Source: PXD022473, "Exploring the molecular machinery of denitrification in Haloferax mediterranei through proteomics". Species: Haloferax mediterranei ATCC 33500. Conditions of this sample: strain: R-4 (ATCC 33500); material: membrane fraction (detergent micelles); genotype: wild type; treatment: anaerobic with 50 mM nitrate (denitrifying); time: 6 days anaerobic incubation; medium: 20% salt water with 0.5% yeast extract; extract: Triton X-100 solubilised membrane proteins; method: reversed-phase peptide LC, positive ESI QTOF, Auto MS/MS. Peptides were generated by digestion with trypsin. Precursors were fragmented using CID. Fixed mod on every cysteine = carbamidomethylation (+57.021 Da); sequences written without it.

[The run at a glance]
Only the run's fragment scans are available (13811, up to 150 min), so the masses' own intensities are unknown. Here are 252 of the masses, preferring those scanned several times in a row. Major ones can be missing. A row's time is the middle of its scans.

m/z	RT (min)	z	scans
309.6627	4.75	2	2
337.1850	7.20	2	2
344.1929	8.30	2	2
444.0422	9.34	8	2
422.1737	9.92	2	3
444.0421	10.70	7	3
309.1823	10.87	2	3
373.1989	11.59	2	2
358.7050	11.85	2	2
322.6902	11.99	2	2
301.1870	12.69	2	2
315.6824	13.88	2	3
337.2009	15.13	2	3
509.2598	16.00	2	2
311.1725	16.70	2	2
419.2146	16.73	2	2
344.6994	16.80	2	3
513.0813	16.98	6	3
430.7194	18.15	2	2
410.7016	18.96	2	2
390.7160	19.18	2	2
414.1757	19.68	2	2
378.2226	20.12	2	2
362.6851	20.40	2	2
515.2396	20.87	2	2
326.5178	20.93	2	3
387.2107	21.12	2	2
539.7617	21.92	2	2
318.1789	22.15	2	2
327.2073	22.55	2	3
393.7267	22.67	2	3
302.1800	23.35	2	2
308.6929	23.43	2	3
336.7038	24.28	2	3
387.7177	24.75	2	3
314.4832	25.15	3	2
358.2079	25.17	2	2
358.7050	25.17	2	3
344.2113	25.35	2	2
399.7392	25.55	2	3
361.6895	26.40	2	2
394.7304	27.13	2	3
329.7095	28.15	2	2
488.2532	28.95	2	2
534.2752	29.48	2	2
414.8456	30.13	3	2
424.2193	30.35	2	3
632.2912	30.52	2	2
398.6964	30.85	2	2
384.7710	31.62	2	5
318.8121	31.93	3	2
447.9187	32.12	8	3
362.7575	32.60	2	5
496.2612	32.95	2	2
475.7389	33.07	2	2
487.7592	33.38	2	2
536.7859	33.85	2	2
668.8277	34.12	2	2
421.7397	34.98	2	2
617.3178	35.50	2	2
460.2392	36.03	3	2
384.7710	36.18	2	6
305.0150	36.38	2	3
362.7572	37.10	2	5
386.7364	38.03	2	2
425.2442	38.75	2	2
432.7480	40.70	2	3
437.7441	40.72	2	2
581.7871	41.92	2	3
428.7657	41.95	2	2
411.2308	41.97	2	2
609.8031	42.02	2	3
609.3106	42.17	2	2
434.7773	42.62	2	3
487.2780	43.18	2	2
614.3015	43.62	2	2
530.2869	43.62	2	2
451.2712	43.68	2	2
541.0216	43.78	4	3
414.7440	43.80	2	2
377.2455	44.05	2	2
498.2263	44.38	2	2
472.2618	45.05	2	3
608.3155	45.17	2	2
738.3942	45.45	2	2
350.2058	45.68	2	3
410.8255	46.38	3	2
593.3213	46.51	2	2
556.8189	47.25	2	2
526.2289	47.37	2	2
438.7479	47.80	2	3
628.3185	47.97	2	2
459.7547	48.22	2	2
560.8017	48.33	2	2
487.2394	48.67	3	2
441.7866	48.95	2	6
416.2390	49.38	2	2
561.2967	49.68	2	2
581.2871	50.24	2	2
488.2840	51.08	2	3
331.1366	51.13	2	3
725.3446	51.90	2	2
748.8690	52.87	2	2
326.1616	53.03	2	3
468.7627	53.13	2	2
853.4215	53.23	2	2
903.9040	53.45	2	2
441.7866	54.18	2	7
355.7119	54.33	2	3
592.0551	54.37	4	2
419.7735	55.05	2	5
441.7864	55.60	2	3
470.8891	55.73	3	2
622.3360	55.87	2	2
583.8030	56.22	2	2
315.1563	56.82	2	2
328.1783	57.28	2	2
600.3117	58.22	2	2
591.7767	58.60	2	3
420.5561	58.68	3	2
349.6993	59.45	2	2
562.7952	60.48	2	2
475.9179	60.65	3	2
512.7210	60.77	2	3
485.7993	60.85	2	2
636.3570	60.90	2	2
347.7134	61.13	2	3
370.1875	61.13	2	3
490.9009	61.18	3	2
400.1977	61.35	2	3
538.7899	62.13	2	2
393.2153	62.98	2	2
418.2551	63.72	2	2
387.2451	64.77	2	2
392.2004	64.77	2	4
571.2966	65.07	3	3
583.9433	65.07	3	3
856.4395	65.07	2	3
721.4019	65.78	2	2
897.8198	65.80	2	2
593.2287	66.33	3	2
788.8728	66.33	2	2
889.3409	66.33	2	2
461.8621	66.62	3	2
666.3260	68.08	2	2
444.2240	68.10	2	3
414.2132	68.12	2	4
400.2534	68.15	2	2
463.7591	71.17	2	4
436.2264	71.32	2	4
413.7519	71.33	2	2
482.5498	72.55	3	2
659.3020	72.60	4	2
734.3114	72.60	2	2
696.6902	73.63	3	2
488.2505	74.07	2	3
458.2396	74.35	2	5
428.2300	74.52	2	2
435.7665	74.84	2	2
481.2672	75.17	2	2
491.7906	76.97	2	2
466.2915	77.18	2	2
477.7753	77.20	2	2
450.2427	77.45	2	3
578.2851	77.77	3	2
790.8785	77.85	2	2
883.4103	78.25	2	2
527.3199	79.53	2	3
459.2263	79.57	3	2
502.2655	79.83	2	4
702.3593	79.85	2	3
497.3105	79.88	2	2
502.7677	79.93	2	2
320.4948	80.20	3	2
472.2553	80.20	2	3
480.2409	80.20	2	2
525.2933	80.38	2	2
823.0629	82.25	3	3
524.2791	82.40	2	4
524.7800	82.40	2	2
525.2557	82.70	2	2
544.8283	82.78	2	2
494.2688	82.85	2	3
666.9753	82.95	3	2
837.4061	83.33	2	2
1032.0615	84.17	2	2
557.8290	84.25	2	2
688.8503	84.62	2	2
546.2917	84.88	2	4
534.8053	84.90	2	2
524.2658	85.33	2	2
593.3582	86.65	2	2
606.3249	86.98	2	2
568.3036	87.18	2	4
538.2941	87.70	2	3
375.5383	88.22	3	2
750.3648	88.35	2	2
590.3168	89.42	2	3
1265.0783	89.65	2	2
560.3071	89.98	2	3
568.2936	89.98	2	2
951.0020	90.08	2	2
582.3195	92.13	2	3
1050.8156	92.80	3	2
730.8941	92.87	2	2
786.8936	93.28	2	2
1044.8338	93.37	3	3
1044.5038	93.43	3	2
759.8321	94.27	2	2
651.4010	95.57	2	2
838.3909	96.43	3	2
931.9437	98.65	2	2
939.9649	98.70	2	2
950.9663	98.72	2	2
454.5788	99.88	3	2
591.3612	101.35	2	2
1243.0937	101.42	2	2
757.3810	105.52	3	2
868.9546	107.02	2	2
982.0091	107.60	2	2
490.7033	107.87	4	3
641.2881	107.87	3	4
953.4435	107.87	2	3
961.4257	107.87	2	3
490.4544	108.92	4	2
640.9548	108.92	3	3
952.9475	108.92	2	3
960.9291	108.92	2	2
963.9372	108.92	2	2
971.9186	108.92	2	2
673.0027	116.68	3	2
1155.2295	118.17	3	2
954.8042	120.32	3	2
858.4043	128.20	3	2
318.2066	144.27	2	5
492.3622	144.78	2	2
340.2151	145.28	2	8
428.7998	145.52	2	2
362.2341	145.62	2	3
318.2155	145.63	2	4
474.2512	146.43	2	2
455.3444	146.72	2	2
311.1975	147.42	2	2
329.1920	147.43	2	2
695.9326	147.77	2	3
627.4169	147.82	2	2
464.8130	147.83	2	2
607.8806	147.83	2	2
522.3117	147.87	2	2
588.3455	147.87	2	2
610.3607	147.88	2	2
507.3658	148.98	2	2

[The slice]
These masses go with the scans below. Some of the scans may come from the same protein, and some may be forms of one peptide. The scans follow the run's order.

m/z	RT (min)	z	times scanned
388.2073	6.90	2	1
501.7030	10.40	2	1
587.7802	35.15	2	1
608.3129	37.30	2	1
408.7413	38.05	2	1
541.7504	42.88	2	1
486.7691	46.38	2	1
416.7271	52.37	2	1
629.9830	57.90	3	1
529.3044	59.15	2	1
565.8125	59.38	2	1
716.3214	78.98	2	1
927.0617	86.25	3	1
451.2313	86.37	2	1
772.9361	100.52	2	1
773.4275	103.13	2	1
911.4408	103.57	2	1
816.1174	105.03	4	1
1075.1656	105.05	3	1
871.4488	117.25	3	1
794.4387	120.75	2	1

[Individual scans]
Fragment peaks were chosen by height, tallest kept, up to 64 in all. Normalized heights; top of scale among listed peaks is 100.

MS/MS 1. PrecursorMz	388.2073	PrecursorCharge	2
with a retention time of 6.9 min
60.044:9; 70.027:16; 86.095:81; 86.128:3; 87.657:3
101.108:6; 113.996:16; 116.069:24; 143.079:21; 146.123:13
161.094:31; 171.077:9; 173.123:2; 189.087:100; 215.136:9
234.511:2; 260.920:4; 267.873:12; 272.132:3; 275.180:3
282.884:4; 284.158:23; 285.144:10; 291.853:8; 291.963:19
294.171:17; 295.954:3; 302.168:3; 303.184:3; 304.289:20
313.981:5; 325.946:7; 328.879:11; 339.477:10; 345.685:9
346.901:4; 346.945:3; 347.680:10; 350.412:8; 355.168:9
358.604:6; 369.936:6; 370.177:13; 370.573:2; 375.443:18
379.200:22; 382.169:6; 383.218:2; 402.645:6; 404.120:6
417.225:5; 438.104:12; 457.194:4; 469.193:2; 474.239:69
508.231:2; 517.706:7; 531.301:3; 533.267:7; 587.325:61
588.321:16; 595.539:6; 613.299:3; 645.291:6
Sequences that fit:
1. STIGNAGR (leaning, 80%)
Protein: Large ribosomal subunit protein eL42 (rpl44E, I3R2C4), if the peptide is right
Explained peaks:
60.044 a1
86.095 imm(L/I)
161.094 a2
171.077 b2-H2O
189.087 b2
284.158 b3-H2O
294.171 y6^2
302.168 b3
379.200 precursor-H2O^2
417.225 y4
474.239 y5
587.325 y6

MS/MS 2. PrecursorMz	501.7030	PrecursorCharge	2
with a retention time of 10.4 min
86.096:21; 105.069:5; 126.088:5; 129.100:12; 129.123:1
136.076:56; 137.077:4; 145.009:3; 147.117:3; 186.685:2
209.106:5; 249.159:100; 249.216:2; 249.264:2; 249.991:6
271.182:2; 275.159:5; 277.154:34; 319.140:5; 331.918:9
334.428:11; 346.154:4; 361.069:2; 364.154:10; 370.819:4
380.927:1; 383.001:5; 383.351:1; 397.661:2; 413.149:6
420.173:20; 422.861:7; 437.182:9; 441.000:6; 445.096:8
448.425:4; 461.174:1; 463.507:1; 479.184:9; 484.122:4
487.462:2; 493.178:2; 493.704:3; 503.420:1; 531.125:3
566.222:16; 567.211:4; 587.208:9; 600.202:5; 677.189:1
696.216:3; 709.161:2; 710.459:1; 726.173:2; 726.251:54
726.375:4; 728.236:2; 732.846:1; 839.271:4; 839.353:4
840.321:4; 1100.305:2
Sequences that fit:
1. YICSDCGK (fairly confident, 95%)
Protein: Large ribosomal subunit protein eL42 (rpl44E, I3R2C4)
Explained peaks:
86.096 imm(L/I)
136.076 imm(Y)
249.159 a2
277.154 b2
346.154 y3-H2O
420.173 y7^2
437.182 b3
461.174 y4-H2O
479.184 y4
566.222 y5
726.251 y6

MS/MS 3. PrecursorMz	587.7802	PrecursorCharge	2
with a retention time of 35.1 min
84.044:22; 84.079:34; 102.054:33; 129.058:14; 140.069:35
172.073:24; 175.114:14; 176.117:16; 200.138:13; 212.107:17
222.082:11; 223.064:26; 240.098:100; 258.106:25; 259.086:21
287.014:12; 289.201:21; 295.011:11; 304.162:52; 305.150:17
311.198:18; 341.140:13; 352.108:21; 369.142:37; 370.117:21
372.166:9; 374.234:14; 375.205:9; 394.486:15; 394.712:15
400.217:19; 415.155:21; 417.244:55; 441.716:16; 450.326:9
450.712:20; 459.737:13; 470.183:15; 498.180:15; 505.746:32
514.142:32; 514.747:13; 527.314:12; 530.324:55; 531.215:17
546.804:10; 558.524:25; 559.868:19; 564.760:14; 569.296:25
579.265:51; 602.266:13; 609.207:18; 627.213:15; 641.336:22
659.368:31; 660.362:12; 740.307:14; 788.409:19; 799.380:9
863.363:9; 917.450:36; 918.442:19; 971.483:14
Sequences that fit:
1. EQEEELLER (confident, 99%)
Protein: Probable branched-chain amino acid transport ATP-binding protein LivG (livG, I3R8C6)
Explained peaks:
84.044 imm(E-H2O)
102.054 a1
240.098 b2-H2O
258.106 b2
304.162 y2
369.142 b3-H2O
370.117 b3-NH3
394.712 y6^2
400.217 y3-NH3
417.244 y3
450.712 y7-NH3^2
498.180 b4-H2O
514.747 y8-NH3^2
530.324 y4
579.265 precursor-NH3^2
627.213 b5-H2O
659.368 y5
740.307 b6-H2O
788.409 y6
917.450 y7

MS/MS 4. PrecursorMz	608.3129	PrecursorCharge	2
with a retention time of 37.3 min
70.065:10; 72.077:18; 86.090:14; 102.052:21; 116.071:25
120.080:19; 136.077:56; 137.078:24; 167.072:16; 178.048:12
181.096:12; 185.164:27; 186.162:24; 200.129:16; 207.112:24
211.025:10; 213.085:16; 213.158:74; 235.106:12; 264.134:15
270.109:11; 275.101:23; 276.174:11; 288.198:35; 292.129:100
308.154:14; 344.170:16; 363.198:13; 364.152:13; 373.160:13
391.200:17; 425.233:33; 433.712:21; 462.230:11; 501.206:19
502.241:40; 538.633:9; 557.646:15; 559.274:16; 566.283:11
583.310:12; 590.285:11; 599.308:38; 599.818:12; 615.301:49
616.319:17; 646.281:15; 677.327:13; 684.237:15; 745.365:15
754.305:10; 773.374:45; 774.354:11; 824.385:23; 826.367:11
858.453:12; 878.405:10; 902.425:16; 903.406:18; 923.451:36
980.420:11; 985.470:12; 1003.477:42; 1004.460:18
Sequences that fit:
1. VLTEGTPDDIR (confident, 99%)
Protein: Probable branched-chain amino acid transport ATP-binding protein LivG (livG, I3R8C6)
Explained peaks:
70.065 imm(P)
72.077 imm(V)
185.164 a2
213.158 b2
288.198 y2
308.154 y5^2
425.233 b4-H2O
502.241 y9^2
583.310 b6-H2O
599.308 precursor-H2O^2
615.301 y5
773.374 y7
902.425 y8
985.470 y9-H2O
1003.477 y9

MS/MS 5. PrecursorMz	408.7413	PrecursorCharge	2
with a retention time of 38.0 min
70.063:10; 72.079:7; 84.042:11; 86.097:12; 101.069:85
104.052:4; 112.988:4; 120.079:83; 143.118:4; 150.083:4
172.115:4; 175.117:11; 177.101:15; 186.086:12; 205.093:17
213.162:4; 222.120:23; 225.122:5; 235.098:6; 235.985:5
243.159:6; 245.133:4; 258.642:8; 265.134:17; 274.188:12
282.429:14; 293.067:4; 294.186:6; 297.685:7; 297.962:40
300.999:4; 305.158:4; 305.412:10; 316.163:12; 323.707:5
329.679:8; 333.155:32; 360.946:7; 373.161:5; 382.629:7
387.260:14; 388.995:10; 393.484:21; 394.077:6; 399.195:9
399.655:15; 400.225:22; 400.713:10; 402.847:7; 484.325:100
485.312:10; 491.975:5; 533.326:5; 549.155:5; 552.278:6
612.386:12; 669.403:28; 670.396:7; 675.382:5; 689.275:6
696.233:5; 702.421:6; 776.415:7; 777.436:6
Sequences that fit:
1. FGQPLVR (fairly confident, 90%)
Protein: Glycosyltransferase (HFX_1587, I3R4Y3)
Explained peaks:
70.063 imm(P)
72.079 imm(V)
86.097 imm(L/I)
101.069 imm(Q)
120.079 imm(F)
175.117 y1
177.101 a2
186.086 int. GQ
205.093 b2
213.162 int. LV
274.188 y2
305.158 a3
333.155 b3
400.225 precursor-NH3^2
484.325 y4
612.386 y5
669.403 y6

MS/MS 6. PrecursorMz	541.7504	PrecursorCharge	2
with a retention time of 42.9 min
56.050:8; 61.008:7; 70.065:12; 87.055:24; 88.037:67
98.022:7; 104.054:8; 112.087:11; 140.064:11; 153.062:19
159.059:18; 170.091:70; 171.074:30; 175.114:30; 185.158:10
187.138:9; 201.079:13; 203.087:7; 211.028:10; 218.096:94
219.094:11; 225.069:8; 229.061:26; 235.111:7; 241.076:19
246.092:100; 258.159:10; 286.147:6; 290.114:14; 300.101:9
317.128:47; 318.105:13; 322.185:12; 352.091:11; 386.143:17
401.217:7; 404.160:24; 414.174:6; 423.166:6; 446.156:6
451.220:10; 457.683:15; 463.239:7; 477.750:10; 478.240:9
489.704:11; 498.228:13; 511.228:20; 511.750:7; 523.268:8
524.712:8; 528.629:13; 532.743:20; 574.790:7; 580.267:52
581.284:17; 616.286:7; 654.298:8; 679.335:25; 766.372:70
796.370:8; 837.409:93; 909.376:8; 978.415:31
Sequences that fit:
1. NMASVEEFR (confident, 99%)
Protein: ABC transporter substrate-binding protein (oppA, I3R270)
Explained peaks:
87.055 a1
104.054 imm(M)
112.087 imm(R-NH3)
203.087 int. MA
218.096 a2
229.061 b2-NH3
246.092 b2
290.114 int. MAS
300.101 b3-NH3
317.128 b3
322.185 y2
386.143 b4-H2O
404.160 b4
532.743 precursor-H2O^2
580.267 y4
679.335 y5
766.372 y6
837.409 y7

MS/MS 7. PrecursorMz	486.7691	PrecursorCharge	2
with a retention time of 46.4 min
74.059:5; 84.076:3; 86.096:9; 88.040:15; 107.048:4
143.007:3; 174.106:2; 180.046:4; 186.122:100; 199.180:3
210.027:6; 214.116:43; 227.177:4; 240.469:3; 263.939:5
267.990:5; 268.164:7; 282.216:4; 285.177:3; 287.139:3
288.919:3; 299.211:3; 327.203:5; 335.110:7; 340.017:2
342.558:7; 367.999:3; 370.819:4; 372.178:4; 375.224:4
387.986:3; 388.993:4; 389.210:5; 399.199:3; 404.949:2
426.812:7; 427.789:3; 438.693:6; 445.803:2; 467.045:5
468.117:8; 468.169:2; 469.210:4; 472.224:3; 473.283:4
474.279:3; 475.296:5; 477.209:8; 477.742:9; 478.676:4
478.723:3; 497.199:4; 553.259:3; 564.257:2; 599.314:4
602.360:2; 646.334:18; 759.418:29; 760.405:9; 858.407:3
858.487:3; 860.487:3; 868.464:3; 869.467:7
Sequences that fit:
1. NVLGDVEVK (fairly confident, 90%)
Protein: Uncharacterized protein (HFX_0161, I3R0Z2)
Explained peaks:
86.096 imm(L/I)
88.040 imm(D)
186.122 a2
214.116 b2
299.211 a3
327.203 b3
375.224 y3
646.334 y6
759.418 y7
858.487 y8

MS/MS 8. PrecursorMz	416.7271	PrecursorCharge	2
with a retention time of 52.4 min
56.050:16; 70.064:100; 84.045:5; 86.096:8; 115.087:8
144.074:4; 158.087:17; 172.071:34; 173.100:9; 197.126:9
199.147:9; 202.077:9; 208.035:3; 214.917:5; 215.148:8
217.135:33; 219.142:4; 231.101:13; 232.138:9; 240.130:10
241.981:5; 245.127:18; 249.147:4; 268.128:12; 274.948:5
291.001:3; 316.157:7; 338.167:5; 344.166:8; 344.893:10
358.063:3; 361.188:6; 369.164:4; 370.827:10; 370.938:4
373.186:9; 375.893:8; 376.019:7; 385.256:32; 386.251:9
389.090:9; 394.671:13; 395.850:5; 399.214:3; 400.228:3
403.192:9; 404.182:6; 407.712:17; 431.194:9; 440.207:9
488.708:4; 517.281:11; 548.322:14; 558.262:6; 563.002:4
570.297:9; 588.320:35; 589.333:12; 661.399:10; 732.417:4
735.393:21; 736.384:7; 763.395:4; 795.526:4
Sequences that fit:
1. PFAGVWR (tentative, 50%)
Explained peaks:
70.064 imm(P)
217.135 a2
245.127 b2
344.166 y2-NH3
373.186 b4
407.712 precursor-H2O^2
517.281 y4
588.320 y5
735.393 y6

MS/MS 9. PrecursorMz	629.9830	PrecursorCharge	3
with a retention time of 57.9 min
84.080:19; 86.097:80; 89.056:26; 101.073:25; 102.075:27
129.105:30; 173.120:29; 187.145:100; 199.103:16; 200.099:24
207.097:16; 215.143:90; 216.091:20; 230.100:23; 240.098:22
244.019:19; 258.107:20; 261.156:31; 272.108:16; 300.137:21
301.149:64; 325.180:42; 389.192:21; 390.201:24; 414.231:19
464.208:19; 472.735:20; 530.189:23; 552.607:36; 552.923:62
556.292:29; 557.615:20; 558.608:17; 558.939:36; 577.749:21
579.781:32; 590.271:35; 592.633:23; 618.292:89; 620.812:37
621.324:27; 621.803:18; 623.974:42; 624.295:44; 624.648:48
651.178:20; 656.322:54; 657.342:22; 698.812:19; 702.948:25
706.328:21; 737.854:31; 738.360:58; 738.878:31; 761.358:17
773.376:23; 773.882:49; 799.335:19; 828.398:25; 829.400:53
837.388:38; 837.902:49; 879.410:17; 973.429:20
Sequences that fit:
1. LTQAYAETLQEHLENK (confident, 99%)
Protein: Uncharacterized protein (HFX_1556, I3R4V3)
Explained peaks:
84.080 imm(K-NH3)
86.097 imm(L/I)
187.145 a2
215.143 b2
261.156 y2
301.149 int. TQA
390.201 y3
414.231 b4
556.292 y9^2
558.608 y14^3
620.812 y10^2
623.974 precursor-H2O^3
656.322 y11^2
737.854 y12^2
773.376 y13^2
828.398 y14-H2O^2
879.410 y15-NH3^2

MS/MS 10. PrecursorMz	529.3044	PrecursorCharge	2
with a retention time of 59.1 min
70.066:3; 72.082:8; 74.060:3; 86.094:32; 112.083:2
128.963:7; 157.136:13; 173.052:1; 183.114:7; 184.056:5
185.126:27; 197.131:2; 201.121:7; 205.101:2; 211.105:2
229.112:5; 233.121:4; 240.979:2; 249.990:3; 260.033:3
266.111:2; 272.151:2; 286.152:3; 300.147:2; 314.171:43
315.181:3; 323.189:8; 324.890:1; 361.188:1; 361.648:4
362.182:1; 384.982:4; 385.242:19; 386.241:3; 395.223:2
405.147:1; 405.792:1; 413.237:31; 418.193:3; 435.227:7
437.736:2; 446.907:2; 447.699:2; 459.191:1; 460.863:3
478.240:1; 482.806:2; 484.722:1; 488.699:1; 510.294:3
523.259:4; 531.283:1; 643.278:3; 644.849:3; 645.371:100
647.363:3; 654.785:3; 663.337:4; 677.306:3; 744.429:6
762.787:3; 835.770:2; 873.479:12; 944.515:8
Sequences that fit:
1. IAEVPIPYR (confident, 99%)
Protein: Glycosyl transferase family 2 (wcaA, I3R569)
Explained peaks:
70.066 imm(P)
72.082 imm(V)
86.094 imm(L/I)
157.136 a2
185.126 b2
314.171 b3
323.189 y5^2
385.242 a4
395.223 b4-H2O
413.237 b4
435.227 y3
510.294 b5
531.283 y4-NH3
645.371 y5
744.429 y6
873.479 y7
944.515 y8

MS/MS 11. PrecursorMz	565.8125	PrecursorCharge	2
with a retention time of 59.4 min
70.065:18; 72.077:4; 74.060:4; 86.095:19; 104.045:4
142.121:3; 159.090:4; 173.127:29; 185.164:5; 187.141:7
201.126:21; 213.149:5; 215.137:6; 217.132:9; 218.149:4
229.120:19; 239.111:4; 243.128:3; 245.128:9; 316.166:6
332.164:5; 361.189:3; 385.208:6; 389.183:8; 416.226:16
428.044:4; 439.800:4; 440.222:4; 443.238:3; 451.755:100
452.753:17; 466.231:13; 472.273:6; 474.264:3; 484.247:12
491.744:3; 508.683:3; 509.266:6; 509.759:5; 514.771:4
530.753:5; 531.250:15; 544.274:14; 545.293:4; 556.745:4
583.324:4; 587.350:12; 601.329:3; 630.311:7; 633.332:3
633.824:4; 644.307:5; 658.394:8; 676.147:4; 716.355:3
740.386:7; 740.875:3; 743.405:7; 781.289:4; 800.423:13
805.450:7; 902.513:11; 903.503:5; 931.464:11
Sequences that fit:
1. LDPFAGGAAIAK (confident, 99%)
Protein: Glycosyl transferase family 2 (wcaA, I3R569)
Explained peaks:
70.065 imm(P)
86.095 imm(L/I)
201.126 a2
217.132 int. PF-CO
218.149 y2
229.120 b2
245.128 int. PF
316.166 int. PFA
443.238 y10-NH3^2
451.755 y10^2
509.266 y11^2
544.274 b5
587.350 y7
658.394 y8
805.450 y9
902.513 y10

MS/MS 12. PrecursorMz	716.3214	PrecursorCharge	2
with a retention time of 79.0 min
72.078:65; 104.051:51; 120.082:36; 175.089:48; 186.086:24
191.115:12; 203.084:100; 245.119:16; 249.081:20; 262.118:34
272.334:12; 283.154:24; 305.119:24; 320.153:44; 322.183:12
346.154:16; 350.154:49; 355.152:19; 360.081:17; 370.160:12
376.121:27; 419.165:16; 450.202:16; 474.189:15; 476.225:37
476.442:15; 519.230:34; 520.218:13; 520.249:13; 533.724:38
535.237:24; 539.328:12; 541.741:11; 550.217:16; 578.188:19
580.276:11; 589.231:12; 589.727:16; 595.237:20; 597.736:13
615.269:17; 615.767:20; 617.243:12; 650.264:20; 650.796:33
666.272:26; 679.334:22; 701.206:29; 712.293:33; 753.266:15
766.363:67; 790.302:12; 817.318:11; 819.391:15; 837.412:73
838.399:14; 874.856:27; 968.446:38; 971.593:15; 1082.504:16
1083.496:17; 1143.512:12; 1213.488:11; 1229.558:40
Against scan 6, this peptide measures about 349.14 Da heavier. The peaks in common include scan 6's y2, y4, y5, y6 and y7. Moved by the same mass: scan 6's b2 to 595.237 (b5 here), b3 to 666.272 (b6 here).
Sequences that fit:
1. MAFNMASVEEFR (confident, 99%)
Protein: ABC transporter substrate-binding protein (oppA, I3R270)
Explained peaks:
104.051 imm(M)
120.082 imm(F)
175.089 a2
203.084 b2
262.118 int. FN
322.183 y2
350.154 b3
476.225 y8-NH3^2
541.741 y9^2
580.276 y4
595.237 b5
650.796 y11^2
666.272 b6
679.334 y5
766.363 y6
819.391 y7-H2O
837.412 y7
968.446 y8
1082.504 y9
1229.558 y10

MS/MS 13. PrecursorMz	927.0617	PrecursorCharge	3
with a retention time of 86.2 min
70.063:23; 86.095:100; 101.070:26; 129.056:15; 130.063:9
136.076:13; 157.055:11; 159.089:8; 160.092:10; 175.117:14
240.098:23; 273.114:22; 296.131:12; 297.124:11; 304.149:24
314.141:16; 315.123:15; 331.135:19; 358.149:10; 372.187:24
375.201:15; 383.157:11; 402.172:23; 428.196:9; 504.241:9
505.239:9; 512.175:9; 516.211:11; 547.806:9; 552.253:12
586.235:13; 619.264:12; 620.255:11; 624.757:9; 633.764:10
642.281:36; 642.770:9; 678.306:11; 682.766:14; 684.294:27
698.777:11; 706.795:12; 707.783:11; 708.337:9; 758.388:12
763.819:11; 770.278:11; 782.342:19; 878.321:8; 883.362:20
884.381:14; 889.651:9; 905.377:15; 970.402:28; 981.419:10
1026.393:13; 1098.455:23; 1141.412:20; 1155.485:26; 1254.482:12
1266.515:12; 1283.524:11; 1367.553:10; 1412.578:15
Sequences that fit:
1. SGWANSEYMDLIEQGQSTYDEAER (confident, 99%)
Protein: ABC transporter substrate-binding protein (oppA, I3R270)
Explained peaks:
86.095 imm(L/I)
101.070 imm(Q)
136.076 imm(Y)
159.089 imm(W)
175.117 y1
314.141 int. QGQ
331.135 b3
375.201 y3
383.157 y6-NH3^2
402.172 b4
504.241 y4
516.211 b5
586.235 b6-NH3
619.264 y5
633.764 y11-NH3^2
642.281 y11^2
706.795 y12^2
782.342 y6
878.321 b8-NH3
883.362 y7
970.402 y8
1026.393 b9
1098.455 y9
1141.412 b10
1155.485 y10
1254.482 b11
1266.515 y11-NH3
1283.524 y11
1412.578 y12

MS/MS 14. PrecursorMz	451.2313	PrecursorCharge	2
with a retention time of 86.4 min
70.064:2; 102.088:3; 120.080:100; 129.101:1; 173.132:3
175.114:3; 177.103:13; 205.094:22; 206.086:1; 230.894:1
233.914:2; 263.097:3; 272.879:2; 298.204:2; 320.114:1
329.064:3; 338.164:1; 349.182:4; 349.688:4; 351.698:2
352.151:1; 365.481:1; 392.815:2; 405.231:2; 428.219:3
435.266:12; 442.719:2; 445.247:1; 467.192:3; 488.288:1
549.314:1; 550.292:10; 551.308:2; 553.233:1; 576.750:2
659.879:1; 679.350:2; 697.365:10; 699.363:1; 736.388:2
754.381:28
Sequences that fit:
1. FGFDFLR (fairly confident, 95%)
Protein: Uncharacterized protein (E6P09_11715, A0A4P8P4C9)
Explained peaks:
120.080 imm(F)
175.114 y1
177.103 a2
205.094 b2
349.182 y5^2
435.266 y3
442.719 precursor-NH3^2
467.192 b4
550.292 y4
679.350 y5-H2O
697.365 y5
754.381 y6

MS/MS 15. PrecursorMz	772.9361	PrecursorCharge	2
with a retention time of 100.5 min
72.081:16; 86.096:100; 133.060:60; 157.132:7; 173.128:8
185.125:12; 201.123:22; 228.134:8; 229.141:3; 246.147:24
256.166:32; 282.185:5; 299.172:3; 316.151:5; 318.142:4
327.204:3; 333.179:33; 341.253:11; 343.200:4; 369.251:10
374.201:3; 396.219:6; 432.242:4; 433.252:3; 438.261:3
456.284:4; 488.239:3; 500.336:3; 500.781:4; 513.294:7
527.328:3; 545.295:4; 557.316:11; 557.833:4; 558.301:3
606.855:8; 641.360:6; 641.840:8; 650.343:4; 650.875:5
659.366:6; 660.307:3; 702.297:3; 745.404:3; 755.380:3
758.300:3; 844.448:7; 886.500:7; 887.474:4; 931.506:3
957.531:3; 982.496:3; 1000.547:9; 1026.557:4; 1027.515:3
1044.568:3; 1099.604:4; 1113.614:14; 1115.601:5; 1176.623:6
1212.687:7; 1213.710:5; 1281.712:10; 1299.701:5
Sequences that fit:
1. IAAISGPYLNLVSLN (confident, 99%)
Protein: ABC transporter substrate-binding protein (oppA, I3R270)
Explained peaks:
72.081 imm(V)
86.096 imm(L/I)
133.060 y1
157.132 a2
173.128 int. IS-CO
185.125 b2
201.123 int. IS
228.134 y2-H2O
246.147 y2
256.166 b3
316.151 y3-NH3
318.142 int. GPY
327.204 int. NLV
333.179 y3
341.253 a4
343.200 int. AAIS
369.251 b4
432.242 y4
456.284 b5
513.294 b6
527.328 y5-H2O
641.360 y6-H2O
659.366 y6
886.500 b9
1000.547 b10
1113.614 b11
1176.623 y11
1212.687 b12
1281.712 b13-H2O

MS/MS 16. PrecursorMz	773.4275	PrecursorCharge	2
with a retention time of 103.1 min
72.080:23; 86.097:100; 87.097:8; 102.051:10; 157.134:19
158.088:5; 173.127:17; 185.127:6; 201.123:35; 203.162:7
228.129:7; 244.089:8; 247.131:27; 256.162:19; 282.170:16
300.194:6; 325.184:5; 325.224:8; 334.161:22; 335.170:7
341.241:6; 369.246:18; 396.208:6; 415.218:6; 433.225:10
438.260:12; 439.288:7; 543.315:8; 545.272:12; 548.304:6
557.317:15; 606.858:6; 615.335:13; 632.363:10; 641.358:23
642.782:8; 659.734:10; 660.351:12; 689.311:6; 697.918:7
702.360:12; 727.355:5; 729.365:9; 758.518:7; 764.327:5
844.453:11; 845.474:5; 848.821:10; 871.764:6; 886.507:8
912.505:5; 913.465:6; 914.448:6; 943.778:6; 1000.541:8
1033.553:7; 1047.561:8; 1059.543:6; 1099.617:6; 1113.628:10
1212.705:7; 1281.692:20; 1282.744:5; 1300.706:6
Relative to scan 15, the neutral mass is about 0.98 Da heavier. The peaks in common include scan 15's b2, b3, b4, b9, b10, b11 and b12. Moved by the same mass: scan 15's y2 to 247.131, y3 to 334.161, y4 to 433.225, y6 to 660.351.
Sequences that fit:
1. IAAISGPYLNLVSLN(+0.98) (confident, 98%)
Protein: ABC transporter substrate-binding protein (oppA, I3R270)
Explained peaks:
72.080 imm(V)
86.097 imm(L/I)
157.134 a2
173.127 int. IS-CO
185.127 b2
201.123 int. IS
247.131 y2
256.162 b3
334.161 y3
369.246 b4
415.218 y4-H2O
433.225 y4
660.351 y6
886.507 b9
1000.541 b10
1033.553 y9
1113.628 b11
1212.705 b12

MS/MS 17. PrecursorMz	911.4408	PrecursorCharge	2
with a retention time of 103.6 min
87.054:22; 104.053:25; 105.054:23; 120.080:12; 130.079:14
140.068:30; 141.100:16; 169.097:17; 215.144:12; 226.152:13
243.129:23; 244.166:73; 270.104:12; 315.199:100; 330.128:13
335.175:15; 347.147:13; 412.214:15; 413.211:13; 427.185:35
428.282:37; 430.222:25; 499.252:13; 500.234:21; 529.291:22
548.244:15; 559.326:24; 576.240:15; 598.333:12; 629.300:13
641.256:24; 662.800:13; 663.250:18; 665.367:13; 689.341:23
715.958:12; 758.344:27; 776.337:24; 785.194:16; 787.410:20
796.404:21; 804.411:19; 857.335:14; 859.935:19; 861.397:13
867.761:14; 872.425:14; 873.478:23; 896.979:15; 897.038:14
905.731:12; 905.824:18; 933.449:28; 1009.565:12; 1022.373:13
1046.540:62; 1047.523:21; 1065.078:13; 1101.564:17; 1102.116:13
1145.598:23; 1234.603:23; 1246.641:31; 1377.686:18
Sequences that fit:
1. ELSDMTVLENMMLAPK (confident, 99%)
Protein: Probable branched-chain amino acid transport ATP-binding protein LivG (livG, I3R8C6)
Explained peaks:
87.054 imm(N)
104.053 imm(M)
141.100 int. AP-CO
169.097 int. AP
226.152 y2-H2O
243.129 b2
244.166 y2
315.199 y3
427.185 b4-H2O
428.282 y4
559.326 y5
576.240 b5
689.341 y12^2
758.344 b7-H2O
776.337 b7
804.411 y7
933.449 y8
1046.540 y9
1145.598 y10
1246.641 y11
1377.686 y12

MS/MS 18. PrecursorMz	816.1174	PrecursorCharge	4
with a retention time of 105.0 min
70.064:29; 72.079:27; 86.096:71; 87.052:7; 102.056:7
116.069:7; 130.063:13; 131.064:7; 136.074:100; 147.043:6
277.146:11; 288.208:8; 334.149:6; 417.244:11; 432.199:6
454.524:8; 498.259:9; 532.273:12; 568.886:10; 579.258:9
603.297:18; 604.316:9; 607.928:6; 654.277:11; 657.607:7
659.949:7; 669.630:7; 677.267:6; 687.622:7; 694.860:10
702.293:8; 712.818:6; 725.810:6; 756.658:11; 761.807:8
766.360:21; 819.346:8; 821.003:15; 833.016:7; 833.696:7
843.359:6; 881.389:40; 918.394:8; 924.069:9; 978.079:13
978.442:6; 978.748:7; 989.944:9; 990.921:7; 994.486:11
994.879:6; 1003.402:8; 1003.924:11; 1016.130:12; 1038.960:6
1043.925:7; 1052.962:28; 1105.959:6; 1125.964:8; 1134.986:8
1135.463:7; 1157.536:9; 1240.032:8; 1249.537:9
Sequences that fit:
1. ESLYNQANQIAHDEAPWVYLDYADELR plus a potassium ion in place of a proton (+37.956 Da), site not determined (tentative, 40%)
Protein: ABC transporter substrate-binding protein (oppA, I3R270), if the peptide is right
Explained peaks:
70.064 imm(P)
72.079 imm(V)
86.096 imm(L/I)
102.056 imm(E)
136.074 imm(Y)
288.208 y2
417.244 y3
432.199 y7-H2O^2
532.273 y4
761.807 b13^2
766.360 y6
881.389 y7
994.486 y8
1052.962 b18^2
1125.964 b19-NH3^2
1157.536 y9
1240.032 b21-NH3^2

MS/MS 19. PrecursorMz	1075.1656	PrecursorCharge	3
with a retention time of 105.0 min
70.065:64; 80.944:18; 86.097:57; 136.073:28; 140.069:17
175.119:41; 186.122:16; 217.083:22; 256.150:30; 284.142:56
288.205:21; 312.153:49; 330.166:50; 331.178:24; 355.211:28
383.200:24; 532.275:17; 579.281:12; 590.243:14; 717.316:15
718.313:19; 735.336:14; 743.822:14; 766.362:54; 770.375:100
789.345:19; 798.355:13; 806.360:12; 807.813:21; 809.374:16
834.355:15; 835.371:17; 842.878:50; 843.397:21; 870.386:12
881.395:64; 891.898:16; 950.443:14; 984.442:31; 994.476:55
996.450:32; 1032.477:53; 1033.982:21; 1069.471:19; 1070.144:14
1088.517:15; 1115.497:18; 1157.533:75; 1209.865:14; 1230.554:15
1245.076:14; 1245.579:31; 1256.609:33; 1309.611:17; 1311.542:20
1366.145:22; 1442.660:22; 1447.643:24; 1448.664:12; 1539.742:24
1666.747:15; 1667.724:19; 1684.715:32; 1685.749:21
Sequences that fit:
1. ESLYNQANQIAHDEAPWVYLDYADELR (confident, 99%)
Protein: ABC transporter substrate-binding protein (oppA, I3R270)
Explained peaks:
70.065 imm(P)
86.097 imm(L/I)
136.073 imm(Y)
175.119 y1
217.083 b2
288.205 y2
312.153 b3-H2O
330.166 b3
532.275 y4
579.281 y9^2
590.243 b5-NH3
717.316 b6-H2O
718.313 b6-NH3
735.336 b6
766.362 y6
770.375 y12^2
789.345 b7-NH3
798.355 b14-H2O^2
806.360 b7
834.355 b15-NH3^2
842.878 b15^2
881.395 y7
984.442 b17^2
994.476 y8
996.450 y16^2
1033.982 b18^2
1088.517 y18^2
1115.497 b19^2
1157.533 y9
1245.076 y21^2
1245.579 y21^2+i
1256.609 y10
1366.145 y23^2
1539.742 y12
1666.747 b15-H2O
1667.724 b15-NH3

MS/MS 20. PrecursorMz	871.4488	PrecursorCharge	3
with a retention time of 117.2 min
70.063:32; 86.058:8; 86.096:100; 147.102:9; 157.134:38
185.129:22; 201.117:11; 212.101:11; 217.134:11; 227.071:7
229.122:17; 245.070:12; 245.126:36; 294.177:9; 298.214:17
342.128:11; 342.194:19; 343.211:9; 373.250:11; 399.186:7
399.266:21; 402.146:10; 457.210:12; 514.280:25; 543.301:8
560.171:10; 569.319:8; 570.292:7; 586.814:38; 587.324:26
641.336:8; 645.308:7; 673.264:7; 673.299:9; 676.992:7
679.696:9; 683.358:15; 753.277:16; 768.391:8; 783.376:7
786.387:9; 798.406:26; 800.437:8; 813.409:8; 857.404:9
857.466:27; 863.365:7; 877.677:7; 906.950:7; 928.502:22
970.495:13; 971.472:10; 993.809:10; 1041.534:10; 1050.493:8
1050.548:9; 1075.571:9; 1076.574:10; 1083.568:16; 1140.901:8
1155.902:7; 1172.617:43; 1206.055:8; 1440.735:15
Sequences that fit:
1. ALLTDPDMLLLDEPFAGVNPTLEK (fairly confident, 90%)
Protein: Probable branched-chain amino acid transport ATP-binding protein LivG (livG, I3R8C6)
Explained peaks:
70.063 imm(P)
86.096 imm(L/I)
157.134 a2
185.129 b2
212.101 int. NP
217.134 int. PF-CO
245.126 int. PF
294.177 y5^2
298.214 b3
342.128 int. DEP
342.194 y6-H2O^2
399.266 b4
457.210 int. PDML
514.280 b5
569.319 y5-H2O
570.292 int. PDMLL
586.814 y11^2
683.358 y6-H2O
800.437 y7
813.409 y15-NH3^2
857.404 b8
857.466 y8
928.502 y9
970.495 b9
1041.534 y19-NH3^2
1075.571 y10
1076.574 y10+i
1083.568 b10
1172.617 y11
1440.735 b13

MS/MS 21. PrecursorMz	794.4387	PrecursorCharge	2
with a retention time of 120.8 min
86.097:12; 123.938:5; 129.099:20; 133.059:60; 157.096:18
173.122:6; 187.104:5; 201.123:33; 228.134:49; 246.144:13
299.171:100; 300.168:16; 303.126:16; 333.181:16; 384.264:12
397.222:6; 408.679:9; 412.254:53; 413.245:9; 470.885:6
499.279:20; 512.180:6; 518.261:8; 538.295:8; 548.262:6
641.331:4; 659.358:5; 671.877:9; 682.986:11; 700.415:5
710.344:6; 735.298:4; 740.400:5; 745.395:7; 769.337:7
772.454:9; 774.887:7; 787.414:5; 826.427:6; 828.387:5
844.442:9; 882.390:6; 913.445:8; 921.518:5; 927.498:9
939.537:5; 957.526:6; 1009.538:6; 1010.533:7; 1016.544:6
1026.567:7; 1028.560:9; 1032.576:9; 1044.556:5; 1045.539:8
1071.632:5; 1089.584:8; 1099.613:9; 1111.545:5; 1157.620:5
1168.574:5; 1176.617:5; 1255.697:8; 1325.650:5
Against scan 15, this peptide measures about 43.01 Da heavier. Shared peaks include that scan's y1, y2, y3, y6 and y11. Shifted by that mass: that scan's b2 to 228.134, b3 to 299.171, b4 to 412.254, b5 to 499.279, b12 to 1255.697.
Sequences that fit:
1. (+43.01)-IAAISGPYLNLVSLN (fairly confident, 90%)
Protein: ABC transporter substrate-binding protein (oppA, I3R270)
Explained peaks:
86.097 imm(L/I)
129.099 a1
133.059 y1
157.096 b1
201.123 int. IS
228.134 b2
246.144 y2
299.171 b3
333.181 y3
412.254 b4
499.279 b5
538.295 b6-H2O
659.358 y6
772.454 y7
1032.576 y9
1089.584 y10
1176.617 y11
1255.697 b12

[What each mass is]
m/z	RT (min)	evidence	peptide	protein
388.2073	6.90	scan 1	STIGNAGR (uncertain)	rpl44E, if the peptide is right
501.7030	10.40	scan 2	YICSDCGK	rpl44E
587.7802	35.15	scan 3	EQEEELLER	livG
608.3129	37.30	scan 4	VLTEGTPDDIR	livG
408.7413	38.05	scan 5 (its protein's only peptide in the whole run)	FGQPLVR	Glycosyltransferase (I3R4Y3) (rests on one peptide)
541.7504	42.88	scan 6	NMASVEEFR	oppA
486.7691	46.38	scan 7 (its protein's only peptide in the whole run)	NVLGDVEVK	Uncharacterized protein (I3R0Z2) (rests on one peptide)
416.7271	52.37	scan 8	PFAGVWR (uncertain)	-
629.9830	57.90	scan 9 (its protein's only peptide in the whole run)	LTQAYAETLQEHLENK	Uncharacterized protein (I3R4V3) (rests on one peptide)
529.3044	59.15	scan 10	IAEVPIPYR	wcaA
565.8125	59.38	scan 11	LDPFAGGAAIAK	wcaA
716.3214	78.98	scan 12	MAFNMASVEEFR	oppA
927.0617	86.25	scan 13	SGWANSEYMDLIEQGQSTYDEAER	oppA
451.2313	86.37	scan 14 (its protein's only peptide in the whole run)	FGFDFLR	Uncharacterized protein (A0A4P8P4C9) (rests on one peptide)
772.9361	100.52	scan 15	IAAISGPYLNLVSLN	oppA
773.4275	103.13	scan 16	IAAISGPYLNLVSLN(+0.98)	oppA
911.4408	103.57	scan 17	ELSDMTVLENMMLAPK	livG
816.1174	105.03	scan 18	ESLYNQANQIAHDEAPWVYLDYADELR with a potassium ion in place of a proton (+37.956 Da) (unlocalised) (only a guess)	oppA, if the peptide is right
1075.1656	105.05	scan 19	ESLYNQANQIAHDEAPWVYLDYADELR	oppA
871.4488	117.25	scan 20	ALLTDPDMLLLDEPFAGVNPTLEK	livG
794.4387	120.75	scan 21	(+43.01)-IAAISGPYLNLVSLN	oppA

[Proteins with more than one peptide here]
- Scans 3, 4, 17 and 20: 4 peptides of Probable branched-chain amino acid transport ATP-binding protein LivG (livG, I3R8C6). These scans cover residues 121-136, 157-165, 199-222 and 263-273 of its 287 residues.
- Scans 6, 12, 13, 15, 16, 19 and 21: 5 peptides of ABC transporter substrate-binding protein (oppA, I3R270). These scans cover residues 314-325, 497-547 and 558-572 of its 572 residues. Scan 18 may belong here too.
- Scans 10 and 11: 2 peptides of Glycosyl transferase family 2 (wcaA, I3R569). These scans cover residues 188-196 and 204-215 of its 228 residues.